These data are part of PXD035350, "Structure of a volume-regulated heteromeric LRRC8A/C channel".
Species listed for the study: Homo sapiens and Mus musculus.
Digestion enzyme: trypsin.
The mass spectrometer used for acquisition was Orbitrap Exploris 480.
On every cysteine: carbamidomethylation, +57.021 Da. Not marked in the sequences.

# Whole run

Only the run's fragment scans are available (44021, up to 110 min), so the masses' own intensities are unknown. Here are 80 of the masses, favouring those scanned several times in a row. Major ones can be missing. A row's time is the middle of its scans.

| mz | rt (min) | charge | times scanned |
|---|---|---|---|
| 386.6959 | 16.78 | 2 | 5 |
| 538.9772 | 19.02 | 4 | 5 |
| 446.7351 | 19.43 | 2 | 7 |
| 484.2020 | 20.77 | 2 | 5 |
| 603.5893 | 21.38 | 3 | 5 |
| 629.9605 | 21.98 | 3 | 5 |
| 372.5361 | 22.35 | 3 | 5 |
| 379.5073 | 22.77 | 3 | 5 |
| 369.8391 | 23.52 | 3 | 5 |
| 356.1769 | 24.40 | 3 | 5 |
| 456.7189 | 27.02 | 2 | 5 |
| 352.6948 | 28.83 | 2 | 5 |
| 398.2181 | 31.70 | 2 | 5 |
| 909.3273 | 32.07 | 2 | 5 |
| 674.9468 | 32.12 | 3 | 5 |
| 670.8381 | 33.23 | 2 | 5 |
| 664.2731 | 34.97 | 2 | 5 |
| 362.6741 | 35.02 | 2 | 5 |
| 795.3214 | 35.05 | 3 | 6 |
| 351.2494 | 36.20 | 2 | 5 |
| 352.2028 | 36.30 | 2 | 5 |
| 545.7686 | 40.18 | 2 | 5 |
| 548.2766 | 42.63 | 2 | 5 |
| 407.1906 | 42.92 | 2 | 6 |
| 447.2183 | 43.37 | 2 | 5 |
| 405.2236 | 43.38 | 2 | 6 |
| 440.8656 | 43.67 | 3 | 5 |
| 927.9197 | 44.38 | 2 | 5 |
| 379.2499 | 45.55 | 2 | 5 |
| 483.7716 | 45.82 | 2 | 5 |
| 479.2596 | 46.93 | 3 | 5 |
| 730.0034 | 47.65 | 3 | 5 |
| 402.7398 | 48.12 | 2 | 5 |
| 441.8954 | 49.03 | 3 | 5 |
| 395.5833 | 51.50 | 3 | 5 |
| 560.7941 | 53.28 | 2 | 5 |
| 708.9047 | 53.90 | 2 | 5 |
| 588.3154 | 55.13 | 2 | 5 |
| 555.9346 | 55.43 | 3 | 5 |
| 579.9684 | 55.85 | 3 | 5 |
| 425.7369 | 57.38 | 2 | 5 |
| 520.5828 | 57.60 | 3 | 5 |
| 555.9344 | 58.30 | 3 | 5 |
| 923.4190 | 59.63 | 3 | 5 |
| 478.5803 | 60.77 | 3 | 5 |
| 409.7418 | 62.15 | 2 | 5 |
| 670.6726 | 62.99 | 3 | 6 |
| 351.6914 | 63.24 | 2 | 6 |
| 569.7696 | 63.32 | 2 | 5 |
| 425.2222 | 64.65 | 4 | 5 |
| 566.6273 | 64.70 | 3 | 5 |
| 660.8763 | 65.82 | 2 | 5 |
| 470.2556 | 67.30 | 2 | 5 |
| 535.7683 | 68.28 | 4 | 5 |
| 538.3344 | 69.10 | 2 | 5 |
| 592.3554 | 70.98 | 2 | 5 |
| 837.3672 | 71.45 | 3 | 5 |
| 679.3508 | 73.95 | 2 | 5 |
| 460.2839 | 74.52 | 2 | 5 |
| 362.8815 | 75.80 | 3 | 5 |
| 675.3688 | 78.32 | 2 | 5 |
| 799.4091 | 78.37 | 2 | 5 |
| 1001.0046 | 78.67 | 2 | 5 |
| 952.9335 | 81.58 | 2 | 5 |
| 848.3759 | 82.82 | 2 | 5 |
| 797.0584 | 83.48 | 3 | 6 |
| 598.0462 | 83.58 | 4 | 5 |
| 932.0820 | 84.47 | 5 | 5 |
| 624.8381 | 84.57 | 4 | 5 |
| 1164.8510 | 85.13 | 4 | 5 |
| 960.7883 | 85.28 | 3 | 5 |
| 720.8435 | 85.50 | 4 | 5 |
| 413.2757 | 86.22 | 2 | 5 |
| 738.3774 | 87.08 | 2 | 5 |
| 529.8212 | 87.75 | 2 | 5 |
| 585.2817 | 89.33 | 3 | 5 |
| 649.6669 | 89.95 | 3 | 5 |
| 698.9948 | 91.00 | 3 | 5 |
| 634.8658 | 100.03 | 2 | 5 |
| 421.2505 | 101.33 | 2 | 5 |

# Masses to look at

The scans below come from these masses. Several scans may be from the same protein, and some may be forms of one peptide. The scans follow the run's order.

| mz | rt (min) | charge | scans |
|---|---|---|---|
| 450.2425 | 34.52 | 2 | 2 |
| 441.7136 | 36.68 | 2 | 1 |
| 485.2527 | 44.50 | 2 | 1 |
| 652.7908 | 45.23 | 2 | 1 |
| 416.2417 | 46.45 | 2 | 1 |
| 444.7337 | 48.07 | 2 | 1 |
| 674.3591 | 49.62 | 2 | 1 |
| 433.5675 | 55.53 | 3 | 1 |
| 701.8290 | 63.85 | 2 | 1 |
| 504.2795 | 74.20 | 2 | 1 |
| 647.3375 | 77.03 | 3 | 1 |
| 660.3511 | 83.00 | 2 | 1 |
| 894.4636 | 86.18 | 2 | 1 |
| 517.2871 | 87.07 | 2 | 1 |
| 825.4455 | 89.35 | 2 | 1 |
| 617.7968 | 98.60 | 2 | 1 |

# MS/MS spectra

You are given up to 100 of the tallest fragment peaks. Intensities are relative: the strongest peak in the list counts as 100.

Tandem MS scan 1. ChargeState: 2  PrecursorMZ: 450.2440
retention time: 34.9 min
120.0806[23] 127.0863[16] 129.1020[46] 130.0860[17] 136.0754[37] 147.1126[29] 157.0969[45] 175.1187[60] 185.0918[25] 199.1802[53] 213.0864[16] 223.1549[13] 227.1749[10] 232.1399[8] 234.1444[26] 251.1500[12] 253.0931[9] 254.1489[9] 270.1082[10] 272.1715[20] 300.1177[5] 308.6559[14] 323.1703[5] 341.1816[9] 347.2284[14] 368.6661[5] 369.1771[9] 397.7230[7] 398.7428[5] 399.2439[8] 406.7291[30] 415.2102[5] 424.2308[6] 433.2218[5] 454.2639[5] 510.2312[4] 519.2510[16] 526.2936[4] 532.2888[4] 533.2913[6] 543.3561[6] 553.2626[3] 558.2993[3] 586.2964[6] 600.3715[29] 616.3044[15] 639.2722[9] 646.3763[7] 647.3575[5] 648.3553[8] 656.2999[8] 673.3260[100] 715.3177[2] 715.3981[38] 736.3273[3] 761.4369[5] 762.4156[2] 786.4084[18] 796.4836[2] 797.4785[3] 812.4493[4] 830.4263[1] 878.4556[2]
Peak labels: y1 (147.1126), y2 (234.1444), y3 (347.2284), y6 (600.3715), y7 (715.3981), y8 (812.4493), y8^2+ (406.7291), b2 (185.0918), b3 (300.1177), b6 (553.2626), y1-H2O (129.1020), y1-NH3 (130.0860), y8-H2O^2+ (397.7230), a2 (157.0969), internal-GPV (254.1489), internal-PDG (270.1082), internal-DGPV (369.1771)
Top candidate: SPDGPVLSK
Confidence in the match: near certain, 99%
Other contenders: none close
Probable co-eluting peptide: LLGPSQER (2+), giving y1 (175.1187), b2 (227.1749), y4 (519.2510), y5 (616.3044), y6 (673.3260), y7 (786.4084)

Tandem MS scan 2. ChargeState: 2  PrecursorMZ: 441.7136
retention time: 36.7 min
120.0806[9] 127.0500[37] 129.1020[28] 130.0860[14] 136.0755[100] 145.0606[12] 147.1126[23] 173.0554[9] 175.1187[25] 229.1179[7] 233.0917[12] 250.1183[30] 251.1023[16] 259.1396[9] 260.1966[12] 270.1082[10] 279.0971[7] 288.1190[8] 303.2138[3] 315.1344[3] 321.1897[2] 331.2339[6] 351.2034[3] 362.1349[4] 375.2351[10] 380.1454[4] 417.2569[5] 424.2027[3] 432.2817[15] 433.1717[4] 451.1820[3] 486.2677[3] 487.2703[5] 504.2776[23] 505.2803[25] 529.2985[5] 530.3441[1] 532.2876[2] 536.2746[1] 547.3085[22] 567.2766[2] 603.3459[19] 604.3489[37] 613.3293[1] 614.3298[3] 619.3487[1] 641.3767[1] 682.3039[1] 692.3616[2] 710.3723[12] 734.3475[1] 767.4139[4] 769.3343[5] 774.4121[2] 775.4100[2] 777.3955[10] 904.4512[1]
Peak labels: y1 (147.1126), y2 (260.1966), y3 (331.2339), y4 (432.2817), y5 (547.3085), y6 (710.3723), b2 (173.0554), y1-H2O (129.1020), y1-NH3 (130.0860), y5-H2O (529.2985), y6-H2O (692.3616), a2 (145.0606), internal-DTA-H2O (270.1082), internal-DTA (288.1190), internal-YDT-H2O (362.1349), internal-YDT (380.1454), internal-YDTA (451.1820), imm(Y) (136.0755)
Top candidate: GDYDTALK
Confidence in the match: near certain, 99%
Other contenders: none close

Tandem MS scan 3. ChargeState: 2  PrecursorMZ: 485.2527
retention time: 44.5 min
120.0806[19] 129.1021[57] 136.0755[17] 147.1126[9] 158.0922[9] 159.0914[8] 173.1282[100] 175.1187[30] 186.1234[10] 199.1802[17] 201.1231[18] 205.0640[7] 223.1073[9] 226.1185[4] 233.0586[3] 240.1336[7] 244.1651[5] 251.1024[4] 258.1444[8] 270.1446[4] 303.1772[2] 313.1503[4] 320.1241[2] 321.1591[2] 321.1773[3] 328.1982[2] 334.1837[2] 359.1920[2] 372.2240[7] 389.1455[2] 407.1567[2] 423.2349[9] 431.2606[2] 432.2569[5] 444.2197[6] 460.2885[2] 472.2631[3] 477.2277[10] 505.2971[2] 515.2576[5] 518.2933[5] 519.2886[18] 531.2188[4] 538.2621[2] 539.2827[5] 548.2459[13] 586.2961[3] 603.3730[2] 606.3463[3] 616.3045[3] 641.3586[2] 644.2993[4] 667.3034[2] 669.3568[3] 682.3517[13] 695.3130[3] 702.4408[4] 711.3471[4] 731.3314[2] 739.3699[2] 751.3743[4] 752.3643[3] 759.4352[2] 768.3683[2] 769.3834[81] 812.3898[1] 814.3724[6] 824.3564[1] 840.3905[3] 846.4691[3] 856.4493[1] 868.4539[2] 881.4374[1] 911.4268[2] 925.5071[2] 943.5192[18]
Peak labels: y1 (175.1187), y4 (432.2569), y5 (519.2886), y6 (682.3517), y7 (769.3834), y8 (868.4539), b2 (201.1231), y1-NH3 (158.0922), y3-NH3 (328.1982), y7-H2O (751.3743), y7-NH3 (752.3643), b3-H2O (270.1446), a2 (173.1282), internal-SY-CO (223.1073), internal-SLG-H2O (240.1336), internal-SY (251.1024), internal-SLG (258.1444), imm(Y) (136.0755)
Top candidate: TVSYSSLGR
Confidence in the match: near certain, 99%
Other contenders: none close
Probable co-eluting peptide: SRAEAESWYQTK (3+), giving y1 (147.1126), b4 (444.2197), b5 (515.2576), y4 (539.2827), b6 (644.2993), b7 (731.3314), y6 (812.3898)

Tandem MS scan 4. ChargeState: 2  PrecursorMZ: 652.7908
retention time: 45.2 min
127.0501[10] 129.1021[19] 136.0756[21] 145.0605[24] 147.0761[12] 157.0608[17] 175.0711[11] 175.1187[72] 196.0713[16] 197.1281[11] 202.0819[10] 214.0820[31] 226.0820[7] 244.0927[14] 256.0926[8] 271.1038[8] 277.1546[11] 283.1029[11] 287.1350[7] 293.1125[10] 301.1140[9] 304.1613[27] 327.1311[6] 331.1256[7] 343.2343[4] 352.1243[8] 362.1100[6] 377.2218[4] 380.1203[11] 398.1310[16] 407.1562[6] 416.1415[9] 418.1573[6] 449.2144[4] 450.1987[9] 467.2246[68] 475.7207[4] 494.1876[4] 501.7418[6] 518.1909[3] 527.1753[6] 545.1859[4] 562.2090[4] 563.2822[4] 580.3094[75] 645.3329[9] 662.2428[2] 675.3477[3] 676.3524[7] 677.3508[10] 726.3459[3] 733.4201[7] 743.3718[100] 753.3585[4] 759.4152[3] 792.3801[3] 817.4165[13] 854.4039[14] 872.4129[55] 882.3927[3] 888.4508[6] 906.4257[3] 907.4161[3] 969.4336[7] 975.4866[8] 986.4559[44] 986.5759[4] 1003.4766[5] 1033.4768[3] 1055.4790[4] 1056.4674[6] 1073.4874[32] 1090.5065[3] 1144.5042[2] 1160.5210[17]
Peak labels: y1 (175.1187), y2 (304.1613), y3 (467.2246), y4 (580.3094), y5 (743.3718), y6 (872.4129), y7 (986.4559), y8 (1073.4874), y9 (1160.5210), b2 (145.0605), b6 (562.2090), y2-NH3 (287.1350), y3-H2O (449.2144), y3-NH3 (450.1987), y4-NH3 (563.2822), y5-NH3 (726.3459), y6-H2O (854.4039), y7-NH3 (969.4336), y8-H2O (1055.4790), y8-NH3 (1056.4674), b2-H2O (127.0501), b3-H2O (214.0820), b4-H2O (301.1140), b5-NH3 (416.1415), b6-NH3 (545.1859), internal-SS-CO (147.0761), internal-SS-H2O (157.0608), internal-SS (175.0711), internal-SN (202.0819), internal-NE-H2O (226.0820), internal-NE (244.0927), internal-YL (277.1546), internal-EY (293.1125), internal-SNE (331.1256), internal-NEY (407.1562), internal-SSNE (418.1573), internal-SNEY (494.1876), imm(Y) (136.0756)
Top candidate: GSSSNEYLYER
Confidence in the match: near certain, 99%
Other contenders: none close

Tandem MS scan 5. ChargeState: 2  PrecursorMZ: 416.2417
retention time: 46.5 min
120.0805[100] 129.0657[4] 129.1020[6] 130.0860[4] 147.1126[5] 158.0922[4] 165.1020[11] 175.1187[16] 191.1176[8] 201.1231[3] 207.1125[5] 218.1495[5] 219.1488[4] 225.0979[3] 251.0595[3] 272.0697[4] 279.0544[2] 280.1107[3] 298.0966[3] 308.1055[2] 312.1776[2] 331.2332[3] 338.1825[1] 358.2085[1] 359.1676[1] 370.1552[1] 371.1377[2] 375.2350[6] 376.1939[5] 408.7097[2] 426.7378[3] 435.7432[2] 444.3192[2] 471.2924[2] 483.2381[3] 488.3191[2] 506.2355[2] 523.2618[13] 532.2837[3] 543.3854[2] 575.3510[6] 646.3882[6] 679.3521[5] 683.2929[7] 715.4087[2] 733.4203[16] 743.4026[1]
Peak labels: y1 (147.1126), y2 (218.1495), y3 (331.2332), y4 (444.3192), y5 (543.3854), y1-H2O (129.1020), y1-NH3 (130.0860), y2-NH3 (201.1231), b2-NH3 (272.0697), b3-H2O (370.1552), b3-NH3 (371.1377), b4-H2O (483.2381)
Top candidate: QCVLLAK
Confidence in the match: very likely, 90%
Other contenders: none close
Probable co-eluting peptide: FACHSASLTVR (3+), giving y1 (175.1187), y3 (375.2350), y4 (488.3191), y5 (575.3510), y6 (646.3882), y7 (733.4203)

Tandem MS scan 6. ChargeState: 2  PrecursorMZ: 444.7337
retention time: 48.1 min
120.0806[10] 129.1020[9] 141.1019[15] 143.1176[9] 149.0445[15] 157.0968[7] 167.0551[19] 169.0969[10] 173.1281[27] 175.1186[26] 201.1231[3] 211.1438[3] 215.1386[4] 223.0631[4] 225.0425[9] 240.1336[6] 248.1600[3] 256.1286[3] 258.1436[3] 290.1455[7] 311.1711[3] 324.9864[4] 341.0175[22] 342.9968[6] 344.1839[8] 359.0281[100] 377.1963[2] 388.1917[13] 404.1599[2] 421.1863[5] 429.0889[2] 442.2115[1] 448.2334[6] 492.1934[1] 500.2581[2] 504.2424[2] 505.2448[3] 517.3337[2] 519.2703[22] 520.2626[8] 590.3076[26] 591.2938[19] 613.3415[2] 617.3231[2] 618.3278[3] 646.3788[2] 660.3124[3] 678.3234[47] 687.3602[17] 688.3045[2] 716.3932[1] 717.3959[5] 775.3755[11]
Peak labels: y1 (175.1186), y2 (290.1455), y3 (421.1863), y5 (591.2938), y6 (678.3234), y7 (775.3755), y7^2+ (388.1917), b2 (211.1438), y3-NH3 (404.1599), y6-H2O (660.3124), internal-SAV-H2O (240.1336), internal-PSA (256.1286), internal-SAV (258.1436)
Top candidate: LPSAVMDR
Confidence in the match: near certain, 99%
Other contenders: none close

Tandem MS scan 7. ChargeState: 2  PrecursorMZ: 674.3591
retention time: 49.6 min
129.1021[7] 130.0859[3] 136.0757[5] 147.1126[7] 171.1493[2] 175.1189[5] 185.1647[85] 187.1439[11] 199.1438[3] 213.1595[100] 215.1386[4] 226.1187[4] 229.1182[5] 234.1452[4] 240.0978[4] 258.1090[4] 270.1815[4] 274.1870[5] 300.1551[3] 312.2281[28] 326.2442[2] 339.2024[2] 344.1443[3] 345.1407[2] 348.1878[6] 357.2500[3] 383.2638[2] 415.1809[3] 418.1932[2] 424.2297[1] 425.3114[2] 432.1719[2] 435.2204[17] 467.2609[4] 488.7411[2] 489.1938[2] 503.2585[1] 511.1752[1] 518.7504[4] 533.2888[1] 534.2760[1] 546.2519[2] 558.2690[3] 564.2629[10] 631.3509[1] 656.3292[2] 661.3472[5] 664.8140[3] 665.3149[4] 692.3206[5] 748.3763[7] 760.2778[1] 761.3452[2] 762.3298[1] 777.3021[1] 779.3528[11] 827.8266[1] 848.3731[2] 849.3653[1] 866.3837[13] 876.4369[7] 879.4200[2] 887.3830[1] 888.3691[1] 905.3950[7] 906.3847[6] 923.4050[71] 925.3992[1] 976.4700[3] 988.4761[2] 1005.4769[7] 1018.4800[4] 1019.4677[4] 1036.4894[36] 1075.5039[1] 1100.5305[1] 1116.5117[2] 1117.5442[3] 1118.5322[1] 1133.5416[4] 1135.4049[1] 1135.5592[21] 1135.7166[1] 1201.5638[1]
Peak labels: y1 (147.1126), y2 (234.1452), y3 (348.1878), y4 (435.2204), y5 (564.2629), y6 (692.3206), y7 (779.3528), y8 (866.3837), y9 (923.4050), y10 (1036.4894), y10^2+ (518.7504), y11 (1135.5592), b2 (213.1595), b3 (312.2281), b4 (425.3114), y1-H2O (129.1021), y1-NH3 (130.0859), y4-NH3 (418.1932), y5-H2O (546.2519), y7-H2O (761.3452), y7-NH3 (762.3298), y8-H2O (848.3731), y8-NH3 (849.3653), y9-H2O (905.3950), y9-NH3 (906.3847), y10-H2O (1018.4800), y10-NH3 (1019.4677), y11-H2O (1117.5442), y11-NH3 (1118.5322), a2 (185.1647), internal-VV-CO (171.1493), internal-VV (199.1438), internal-QE-H2O (240.0978), internal-QE (258.1090), internal-VLG (270.1815), internal-SQE (345.1407), internal-SSQE (432.1719)
Top candidate: LVVLGSSQESNSK
Confidence in the match: near certain, 99%
Other contenders: none close
Probable co-eluting peptide: TLQEQSGAMNIR (2+), giving y1 (175.1189), b2 (215.1386), y4 (533.2888), y6 (661.3472), y7 (748.3763), y8 (876.4369), y9 (1005.4769), y10 (1133.5416)

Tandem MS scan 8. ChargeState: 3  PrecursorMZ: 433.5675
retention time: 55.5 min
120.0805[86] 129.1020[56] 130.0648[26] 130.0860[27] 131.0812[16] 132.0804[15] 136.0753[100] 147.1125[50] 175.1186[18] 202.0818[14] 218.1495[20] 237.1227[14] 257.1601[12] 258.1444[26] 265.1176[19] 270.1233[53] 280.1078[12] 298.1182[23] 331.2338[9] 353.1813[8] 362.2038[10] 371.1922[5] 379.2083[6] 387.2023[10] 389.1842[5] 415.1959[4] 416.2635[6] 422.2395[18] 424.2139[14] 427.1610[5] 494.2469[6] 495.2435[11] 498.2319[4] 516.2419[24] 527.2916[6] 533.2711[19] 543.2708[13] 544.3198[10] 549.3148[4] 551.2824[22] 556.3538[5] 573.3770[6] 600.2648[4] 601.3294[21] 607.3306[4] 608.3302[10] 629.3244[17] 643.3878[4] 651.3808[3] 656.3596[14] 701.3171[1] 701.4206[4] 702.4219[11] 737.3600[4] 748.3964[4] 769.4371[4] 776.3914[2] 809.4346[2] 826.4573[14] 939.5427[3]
Peak labels: y1 (147.1125), y4 (543.2708), y5 (656.3596), y6 (769.4371), y7 (826.4573), y8 (939.5427), y9^2+ (527.2916), y1-H2O (129.1020), y1-NH3 (130.0860), y3-NH3 (389.1842), y7-NH3 (809.4346), a2 (131.0812)
Top candidate: ASSNLGIIHQMK
Confidence in the match: near certain, 98%
Other contenders: none close

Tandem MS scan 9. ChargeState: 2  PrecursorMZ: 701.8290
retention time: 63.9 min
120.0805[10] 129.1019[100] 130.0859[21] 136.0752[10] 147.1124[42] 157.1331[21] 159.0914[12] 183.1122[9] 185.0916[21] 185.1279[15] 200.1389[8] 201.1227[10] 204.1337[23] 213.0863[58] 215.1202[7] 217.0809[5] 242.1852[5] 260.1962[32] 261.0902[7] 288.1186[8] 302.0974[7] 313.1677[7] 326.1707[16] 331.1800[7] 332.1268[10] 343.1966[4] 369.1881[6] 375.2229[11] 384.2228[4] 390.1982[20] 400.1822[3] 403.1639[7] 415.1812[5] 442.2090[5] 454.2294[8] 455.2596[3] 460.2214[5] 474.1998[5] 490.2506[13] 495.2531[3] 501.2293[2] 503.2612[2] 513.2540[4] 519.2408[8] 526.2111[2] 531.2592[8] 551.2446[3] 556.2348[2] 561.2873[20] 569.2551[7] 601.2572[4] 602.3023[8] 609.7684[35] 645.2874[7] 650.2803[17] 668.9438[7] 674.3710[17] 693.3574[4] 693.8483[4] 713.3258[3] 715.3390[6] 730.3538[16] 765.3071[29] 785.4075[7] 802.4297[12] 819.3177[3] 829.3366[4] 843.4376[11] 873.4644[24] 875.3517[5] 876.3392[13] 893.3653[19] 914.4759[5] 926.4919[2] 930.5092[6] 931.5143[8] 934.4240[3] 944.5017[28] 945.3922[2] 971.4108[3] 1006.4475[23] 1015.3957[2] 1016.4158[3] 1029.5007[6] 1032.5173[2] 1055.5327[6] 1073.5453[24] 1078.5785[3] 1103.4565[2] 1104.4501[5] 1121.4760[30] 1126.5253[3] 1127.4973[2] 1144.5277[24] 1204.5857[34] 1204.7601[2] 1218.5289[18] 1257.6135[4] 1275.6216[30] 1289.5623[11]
Peak labels: y1 (147.1124), y2 (204.1337), y4 (390.1982), y5 (519.2408), y6 (650.2803), y7 (765.3071), y8 (893.3653), y9 (1006.4475), y10 (1121.4760), y11 (1218.5289), y11^2+ (609.7684), y12 (1289.5623), y12^2+ (645.2874), b2 (185.1279), y1-H2O (129.1019), y1-NH3 (130.0859), y5-H2O (501.2293), y8-H2O (875.3517), y8-NH3 (876.3392), y10-H2O (1103.4565), y10-NH3 (1104.4501), y11-NH3^2+ (601.2572), a2 (157.1331), internal-PDL (326.1707), internal-PDLQ (454.2294), internal-PDLQD (569.2551)
Top candidate: LAPDLQDMEGEGK
Confidence in the match: near certain, 99%
Other contenders: none close
Probable co-eluting peptide: KAMEAAQLADDLK (2+), giving b2 (200.1389), y2 (260.1962), b3 (331.1800), y3 (375.2229), b4 (460.2214), y4 (490.2506), b5 (531.2592), y5 (561.2873), y6 (674.3710), b7 (730.3538), y7 (802.4297), b8 (843.4376), y8 (873.4644), b9 (914.4759), y9 (944.5017), b10 (1029.5007), y10 (1073.5453), b11 (1144.5277), y11 (1204.5857), b12 (1257.6135), y12 (1275.6216)

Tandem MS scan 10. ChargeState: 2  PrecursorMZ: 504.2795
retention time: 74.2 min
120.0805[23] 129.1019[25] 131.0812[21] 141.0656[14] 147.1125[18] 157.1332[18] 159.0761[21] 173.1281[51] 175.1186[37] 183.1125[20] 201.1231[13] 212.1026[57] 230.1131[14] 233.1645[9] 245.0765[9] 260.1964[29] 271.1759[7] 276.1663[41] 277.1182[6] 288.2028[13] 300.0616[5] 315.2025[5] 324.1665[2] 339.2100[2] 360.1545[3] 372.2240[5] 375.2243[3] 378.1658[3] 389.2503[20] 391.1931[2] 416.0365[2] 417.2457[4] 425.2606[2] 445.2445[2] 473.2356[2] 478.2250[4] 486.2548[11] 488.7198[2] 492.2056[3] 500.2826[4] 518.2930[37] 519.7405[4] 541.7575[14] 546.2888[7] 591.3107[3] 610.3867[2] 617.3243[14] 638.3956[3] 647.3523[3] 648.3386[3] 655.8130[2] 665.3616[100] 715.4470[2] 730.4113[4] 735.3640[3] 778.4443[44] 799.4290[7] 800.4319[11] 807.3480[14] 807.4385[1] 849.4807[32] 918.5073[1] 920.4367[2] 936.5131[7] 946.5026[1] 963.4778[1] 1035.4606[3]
Peak labels: y1 (175.1186), y2 (288.2028), y3 (389.2503), y4 (518.2930), y5 (665.3616), y6 (778.4443), y7 (849.4807), y8 (936.5131), b2 (159.0761), b3 (230.1131), y2-NH3 (271.1759), y3-NH3 (372.2240), y4-H2O (500.2826), y5-H2O (647.3523), y5-NH3 (648.3386), y8-H2O (918.5073), b2-H2O (141.0656), b3-H2O (212.1026), a2 (131.0812), internal-FE (277.1182), internal-FET-H2O (360.1545), internal-FET (378.1658), imm(F) (120.0805)
Top candidate: ASALFETIR
Confidence in the match: near certain, 99%
Other contenders: none close

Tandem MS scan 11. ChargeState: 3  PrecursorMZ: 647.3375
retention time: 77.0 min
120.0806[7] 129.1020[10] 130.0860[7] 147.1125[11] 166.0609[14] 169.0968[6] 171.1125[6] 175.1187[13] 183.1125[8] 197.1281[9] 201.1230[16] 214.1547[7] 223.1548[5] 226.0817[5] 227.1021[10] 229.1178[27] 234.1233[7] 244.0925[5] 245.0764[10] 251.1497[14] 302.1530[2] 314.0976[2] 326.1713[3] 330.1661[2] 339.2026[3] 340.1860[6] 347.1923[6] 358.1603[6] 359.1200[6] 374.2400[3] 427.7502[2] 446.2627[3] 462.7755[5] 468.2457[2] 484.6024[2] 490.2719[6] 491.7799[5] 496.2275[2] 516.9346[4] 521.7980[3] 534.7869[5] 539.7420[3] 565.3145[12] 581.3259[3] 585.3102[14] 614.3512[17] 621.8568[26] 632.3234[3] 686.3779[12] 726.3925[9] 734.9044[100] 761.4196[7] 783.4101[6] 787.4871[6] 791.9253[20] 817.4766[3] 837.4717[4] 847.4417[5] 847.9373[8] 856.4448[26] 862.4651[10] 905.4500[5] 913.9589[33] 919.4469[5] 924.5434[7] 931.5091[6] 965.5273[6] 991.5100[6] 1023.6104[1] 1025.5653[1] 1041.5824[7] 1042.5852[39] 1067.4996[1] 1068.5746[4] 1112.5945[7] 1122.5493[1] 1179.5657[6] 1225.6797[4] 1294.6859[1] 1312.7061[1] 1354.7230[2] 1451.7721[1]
Peak labels: y1 (175.1187), y5 (585.3102), y7^2+ (427.7502), y8^2+ (491.7799), y9^2+ (565.3145), y10^2+ (621.8568), y11^2+ (686.3779), y12^2+ (734.9044), y13^2+ (791.9253), y14^2+ (856.4448), y15^2+ (913.9589), b2 (229.1178), b3 (358.1603), y7-NH3 (837.4717), y8-NH3 (965.5273), y9-NH3 (1112.5945), y10-NH3 (1225.6797), y11-NH3 (1354.7230), y12-NH3 (1451.7721), y12-NH3^2+ (726.3925), y13-NH3^2+ (783.4101), y14-H2O^2+ (847.4417), y14-NH3^2+ (847.9373), y15-NH3^2+ (905.4500), a2 (201.1230), a3 (330.1661), internal-PA (169.0968), internal-EN-H2O (226.0817), internal-PE (227.1021), internal-EN (244.0925), internal-DE (245.0764), internal-PEL (340.1860), internal-DEN (359.1200), imm(F) (120.0806)
Top candidate: IDENPELFQLRPAQNR
Confidence in the match: near certain, 99%
Other contenders: none close

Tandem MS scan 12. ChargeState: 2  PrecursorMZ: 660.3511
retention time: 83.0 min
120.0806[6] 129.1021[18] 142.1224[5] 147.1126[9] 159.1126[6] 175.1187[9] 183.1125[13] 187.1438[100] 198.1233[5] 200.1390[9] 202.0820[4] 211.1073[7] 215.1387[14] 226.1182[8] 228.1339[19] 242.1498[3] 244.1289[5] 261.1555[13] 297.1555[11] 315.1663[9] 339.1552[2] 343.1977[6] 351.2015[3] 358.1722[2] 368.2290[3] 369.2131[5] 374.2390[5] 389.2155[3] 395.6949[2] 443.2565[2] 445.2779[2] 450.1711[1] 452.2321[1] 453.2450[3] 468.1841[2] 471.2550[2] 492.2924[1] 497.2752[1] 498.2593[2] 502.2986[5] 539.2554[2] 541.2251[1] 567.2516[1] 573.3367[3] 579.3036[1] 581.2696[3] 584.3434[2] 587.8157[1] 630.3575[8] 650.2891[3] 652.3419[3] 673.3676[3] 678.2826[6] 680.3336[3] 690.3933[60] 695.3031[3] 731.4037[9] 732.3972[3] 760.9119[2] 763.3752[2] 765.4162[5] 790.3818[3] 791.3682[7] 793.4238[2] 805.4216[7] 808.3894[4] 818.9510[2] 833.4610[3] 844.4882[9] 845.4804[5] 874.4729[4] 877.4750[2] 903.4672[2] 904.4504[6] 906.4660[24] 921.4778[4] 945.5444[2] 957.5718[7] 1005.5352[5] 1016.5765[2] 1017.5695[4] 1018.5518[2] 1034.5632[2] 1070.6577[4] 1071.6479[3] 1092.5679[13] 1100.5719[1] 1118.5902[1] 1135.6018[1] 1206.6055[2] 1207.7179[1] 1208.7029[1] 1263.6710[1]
Peak labels: y1 (175.1187), y4 (492.2924), y6 (690.3933), y7 (805.4216), y8 (906.4660), y9 (1005.5352), y10 (1092.5679), y11 (1206.6055), b2 (228.1339), b3 (315.1663), y6-NH3 (673.3676), b2-NH3 (211.1073), b3-H2O (297.1555), b5-H2O (497.2752), b5-NH3 (498.2593), a2 (200.1390), imm(F) (120.0806)
Top candidate: LNSVTDPTGFLR
Confidence in the match: near certain, 99%
Other contenders: none close
Probable co-eluting peptide: TIQVENSHLILTGAGALNK (3+), giving y1 (147.1126), b2 (215.1387), y2 (261.1555), b3 (343.1977), y3 (374.2390), y4 (445.2779), y5 (502.2986), y6 (573.3367), y7 (630.3575), y8 (731.4037), y9 (844.4882), y10 (957.5718), y11 (1070.6577), b10 (1135.6018), y12 (1207.7179)

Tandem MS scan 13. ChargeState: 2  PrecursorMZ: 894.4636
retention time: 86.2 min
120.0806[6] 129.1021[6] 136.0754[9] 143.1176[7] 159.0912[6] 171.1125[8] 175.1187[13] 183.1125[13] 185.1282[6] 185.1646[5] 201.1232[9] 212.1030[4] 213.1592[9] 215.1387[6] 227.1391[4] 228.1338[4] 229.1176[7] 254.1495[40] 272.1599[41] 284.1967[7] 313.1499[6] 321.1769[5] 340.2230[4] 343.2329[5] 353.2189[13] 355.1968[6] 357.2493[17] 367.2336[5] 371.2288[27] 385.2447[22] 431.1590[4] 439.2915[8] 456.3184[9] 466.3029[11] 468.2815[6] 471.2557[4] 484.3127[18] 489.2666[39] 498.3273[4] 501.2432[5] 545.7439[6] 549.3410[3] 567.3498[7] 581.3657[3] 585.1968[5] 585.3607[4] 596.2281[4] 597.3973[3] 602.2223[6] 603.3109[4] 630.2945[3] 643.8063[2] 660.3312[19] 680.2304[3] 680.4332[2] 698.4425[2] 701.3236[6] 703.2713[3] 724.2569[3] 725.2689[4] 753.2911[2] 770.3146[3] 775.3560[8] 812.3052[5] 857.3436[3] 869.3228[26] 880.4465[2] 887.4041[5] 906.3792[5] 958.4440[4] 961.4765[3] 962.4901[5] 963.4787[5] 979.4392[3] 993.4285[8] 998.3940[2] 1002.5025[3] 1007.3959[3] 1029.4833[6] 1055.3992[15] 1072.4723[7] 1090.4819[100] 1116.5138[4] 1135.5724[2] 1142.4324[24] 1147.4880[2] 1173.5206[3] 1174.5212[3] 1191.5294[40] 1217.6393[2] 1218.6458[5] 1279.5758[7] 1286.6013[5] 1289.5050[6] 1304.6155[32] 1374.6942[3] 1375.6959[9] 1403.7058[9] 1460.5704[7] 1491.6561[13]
Peak labels: y3 (321.1769), y5 (489.2666), y6 (603.3109), y7 (660.3312), y8 (775.3560), y10 (993.4285), y11 (1090.4819), y11^2+ (545.7439), y12 (1191.5294), y13 (1304.6155), b2 (201.1232), b3 (272.1599), b4 (385.2447), b5 (484.3127), b6 (597.3973), b7 (698.4425), y1-H2O (129.1021), y5-H2O (471.2557), y11-H2O (1072.4723), y12-H2O (1173.5206), y13-H2O (1286.6013), y13-H2O^2+ (643.8063), b2-H2O (183.1125), b3-H2O (254.1495), b4-H2O (367.2336), b5-H2O (466.3029), b7-H2O (680.4332), a4 (357.2493), a5 (456.3184), internal-AL (185.1282), internal-LV-CO (185.1646), internal-NP (212.1030), internal-LV (213.1592), internal-LT (215.1387), internal-ALV (284.1967), internal-SALV (371.2288), internal-PSMD (431.1590), internal-PSMDGN (602.2223), y12-H2O isotope (1174.5212)
Top candidate: LSALVLTPSMDGNPASSK
Confidence in the match: near certain, 99%
Other contenders: none close

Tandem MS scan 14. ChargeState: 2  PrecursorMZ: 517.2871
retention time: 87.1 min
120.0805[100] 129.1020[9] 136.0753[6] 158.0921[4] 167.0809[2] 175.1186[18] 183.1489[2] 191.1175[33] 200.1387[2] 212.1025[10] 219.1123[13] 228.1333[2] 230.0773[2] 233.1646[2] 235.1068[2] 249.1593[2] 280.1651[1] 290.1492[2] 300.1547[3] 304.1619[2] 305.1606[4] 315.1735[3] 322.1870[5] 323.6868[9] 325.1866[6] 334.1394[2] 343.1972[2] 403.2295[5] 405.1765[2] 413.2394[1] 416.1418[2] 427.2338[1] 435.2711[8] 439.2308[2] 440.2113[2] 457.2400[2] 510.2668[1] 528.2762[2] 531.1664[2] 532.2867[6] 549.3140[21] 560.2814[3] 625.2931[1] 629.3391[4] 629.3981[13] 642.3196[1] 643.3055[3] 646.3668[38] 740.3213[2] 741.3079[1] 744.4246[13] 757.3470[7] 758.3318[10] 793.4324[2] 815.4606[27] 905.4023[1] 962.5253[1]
Peak labels: y1 (175.1186), y2 (304.1619), y3 (403.2295), y5 (629.3981), y6 (744.4246), y7 (815.4606), y8 (962.5253), b2 (219.1123), b3 (290.1492), b4 (405.1765), y1-NH3 (158.0921), a2 (191.1175), internal-ADL (300.1547), internal-FAD (334.1394), internal-ADLL (413.2394), imm(F) (120.0805)
Top candidate: AFADLLVER
Confidence in the match: near certain, 99%
Other contenders: none close
Probable co-eluting peptide: KVNNADDFPNLFR (3+), giving y2 (322.1870), y3 (435.2711), y4 (549.3140), b6 (642.3196), y5 (646.3668), b7 (757.3470), y6 (793.4324)

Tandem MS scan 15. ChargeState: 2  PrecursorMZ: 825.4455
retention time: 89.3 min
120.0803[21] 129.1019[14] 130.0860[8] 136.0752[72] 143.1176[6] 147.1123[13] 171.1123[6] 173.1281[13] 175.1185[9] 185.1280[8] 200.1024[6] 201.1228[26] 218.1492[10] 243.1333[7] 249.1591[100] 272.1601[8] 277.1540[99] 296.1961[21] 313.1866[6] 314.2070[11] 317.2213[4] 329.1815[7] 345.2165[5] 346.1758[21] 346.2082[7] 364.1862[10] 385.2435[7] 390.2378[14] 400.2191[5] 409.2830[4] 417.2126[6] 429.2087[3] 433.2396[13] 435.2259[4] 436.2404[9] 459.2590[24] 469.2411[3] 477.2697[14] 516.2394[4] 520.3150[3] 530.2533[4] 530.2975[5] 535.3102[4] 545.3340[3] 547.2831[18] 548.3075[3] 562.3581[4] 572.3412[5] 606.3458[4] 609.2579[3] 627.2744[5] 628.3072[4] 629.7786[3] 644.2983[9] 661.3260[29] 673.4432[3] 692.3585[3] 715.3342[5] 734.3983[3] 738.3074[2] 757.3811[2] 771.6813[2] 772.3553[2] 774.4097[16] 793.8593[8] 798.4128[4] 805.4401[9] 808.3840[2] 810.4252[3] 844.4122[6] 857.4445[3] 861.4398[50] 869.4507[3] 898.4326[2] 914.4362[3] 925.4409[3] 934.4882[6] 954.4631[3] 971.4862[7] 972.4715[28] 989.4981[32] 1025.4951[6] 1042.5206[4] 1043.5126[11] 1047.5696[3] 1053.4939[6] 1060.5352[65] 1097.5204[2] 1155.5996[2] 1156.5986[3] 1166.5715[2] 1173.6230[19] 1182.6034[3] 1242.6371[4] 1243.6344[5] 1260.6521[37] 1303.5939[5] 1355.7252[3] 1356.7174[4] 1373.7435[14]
Peak labels: y1 (147.1123), y2 (218.1492), y3 (346.2082), y4 (433.2396), y5 (547.2831), y6 (661.3260), y7 (774.4097), y8 (861.4398), y9 (989.4981), y10 (1060.5352), y11 (1173.6230), y12 (1260.6521), y13 (1373.7435), b2 (277.1540), b3 (390.2378), b4 (477.2697), y1-H2O (129.1019), y1-NH3 (130.0860), y2-NH3 (201.1228), y3-NH3 (329.1815), y5-NH3 (530.2533), y6-NH3 (644.2983), y7-NH3 (757.3811), y8-NH3 (844.4122), y9-H2O (971.4862), y9-NH3 (972.4715), y10-H2O (1042.5206), y10-NH3 (1043.5126), y11-H2O (1155.5996), y11-NH3 (1156.5986), y12-H2O (1242.6371), y12-NH3 (1243.6344), y13-H2O (1355.7252), y13-NH3 (1356.7174), b4-H2O (459.2590), b5-H2O (572.3412), a2 (249.1591), internal-LA (185.1280), internal-AQ (200.1024), internal-SLA (272.1601), internal-LLS-H2O (296.1961), internal-LAQ (313.1866), internal-LLS (314.2070), internal-LSLA (385.2435), internal-SLAQ (400.2191), internal-SLNN (429.2087), imm(Y) (136.0752)
Top candidate: YLLSLAQSLNNSQAK
Confidence in the match: near certain, 99%
Other contenders: none close

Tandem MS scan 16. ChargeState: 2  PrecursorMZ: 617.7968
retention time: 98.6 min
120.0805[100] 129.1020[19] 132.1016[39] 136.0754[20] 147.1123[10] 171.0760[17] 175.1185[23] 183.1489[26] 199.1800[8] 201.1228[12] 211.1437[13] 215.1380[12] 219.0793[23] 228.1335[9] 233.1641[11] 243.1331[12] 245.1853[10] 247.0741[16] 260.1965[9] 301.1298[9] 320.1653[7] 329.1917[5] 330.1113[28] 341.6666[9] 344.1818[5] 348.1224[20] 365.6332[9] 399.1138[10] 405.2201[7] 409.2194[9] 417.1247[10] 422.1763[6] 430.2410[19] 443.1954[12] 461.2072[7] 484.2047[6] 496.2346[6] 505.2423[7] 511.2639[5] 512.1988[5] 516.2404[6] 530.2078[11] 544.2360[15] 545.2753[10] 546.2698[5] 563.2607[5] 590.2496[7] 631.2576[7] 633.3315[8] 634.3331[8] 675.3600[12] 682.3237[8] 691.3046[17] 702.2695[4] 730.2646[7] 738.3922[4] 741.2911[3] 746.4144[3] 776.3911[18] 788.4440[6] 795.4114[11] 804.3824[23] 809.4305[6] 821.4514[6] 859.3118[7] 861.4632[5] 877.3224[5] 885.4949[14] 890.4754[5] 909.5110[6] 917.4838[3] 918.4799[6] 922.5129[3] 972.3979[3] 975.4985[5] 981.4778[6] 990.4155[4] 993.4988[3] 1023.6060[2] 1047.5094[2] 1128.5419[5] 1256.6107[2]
Peak labels: y1 (132.1016), y2 (245.1853), b2 (247.0741), b3 (348.1224), b4 (461.2072), b5 (590.2496), b8 (877.3224), b9 (990.4155), b3-H2O (330.1113), b4-H2O (443.1954), b8-H2O (859.3118), b9-H2O (972.3979), a2 (219.0793), internal-TLE (344.1818), internal-EGDD (417.1247)
Top candidate: DMTLEGDDLIL
Confidence in the match: near certain, 99%
Other contenders: none close

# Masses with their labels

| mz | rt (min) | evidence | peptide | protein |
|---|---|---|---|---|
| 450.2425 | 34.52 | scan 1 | SPDGPVLSK | TTC28 |
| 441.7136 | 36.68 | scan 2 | GDYDTALK | TTC28 |
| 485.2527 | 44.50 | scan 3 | TVSYSSLGR | TTC28 |
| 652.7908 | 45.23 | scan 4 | GSSSNEYLYER | TTC28 |
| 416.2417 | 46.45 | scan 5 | QCVLLAK | TTC28 |
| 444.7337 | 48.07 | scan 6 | LPSAVMDR | TTC28 |
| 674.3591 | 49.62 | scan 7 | LVVLGSSQESNSK | TTC28 |
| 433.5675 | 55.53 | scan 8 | ASSNLGIIHQMK | TTC28 |
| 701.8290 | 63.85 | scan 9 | LAPDLQDMEGEGK | TTC28 |
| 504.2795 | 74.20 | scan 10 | ASALFETIR | TTC28 |
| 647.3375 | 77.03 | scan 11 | IDENPELFQLRPAQNR | PC |
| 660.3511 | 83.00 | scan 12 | LNSVTDPTGFLR | TTC28 |
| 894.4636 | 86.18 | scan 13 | LSALVLTPSMDGNPASSK | TTC28 |
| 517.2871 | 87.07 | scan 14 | AFADLLVER | TTC28 |
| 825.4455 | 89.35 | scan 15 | YLLSLAQSLNNSQAK | TTC28 |
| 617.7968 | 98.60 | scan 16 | DMTLEGDDLIL | PC |

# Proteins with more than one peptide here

- Scans 1, 2, 3, 4, 5, 6, 7, 8, 9, 10, 12, 13, 14 and 15: 14 peptides of Tetratricopeptide repeat protein 28 (TTC28, Q96AY4). These scans cover residues 47-55, 339-345, 476-495, 623-635, 699-713, 1077-1085, 1143-1151, 1199-1207, 1337-1348, 1439-1449, 1491-1498, 1553-1570 and 1620-1632 of its 2481 residues.
- Scans 11 and 16: 2 peptides of Pyruvate carboxylase, mitochondrial (PC, P11498). These scans cover residues 481-496 and 1165-1175 of its 1178 residues.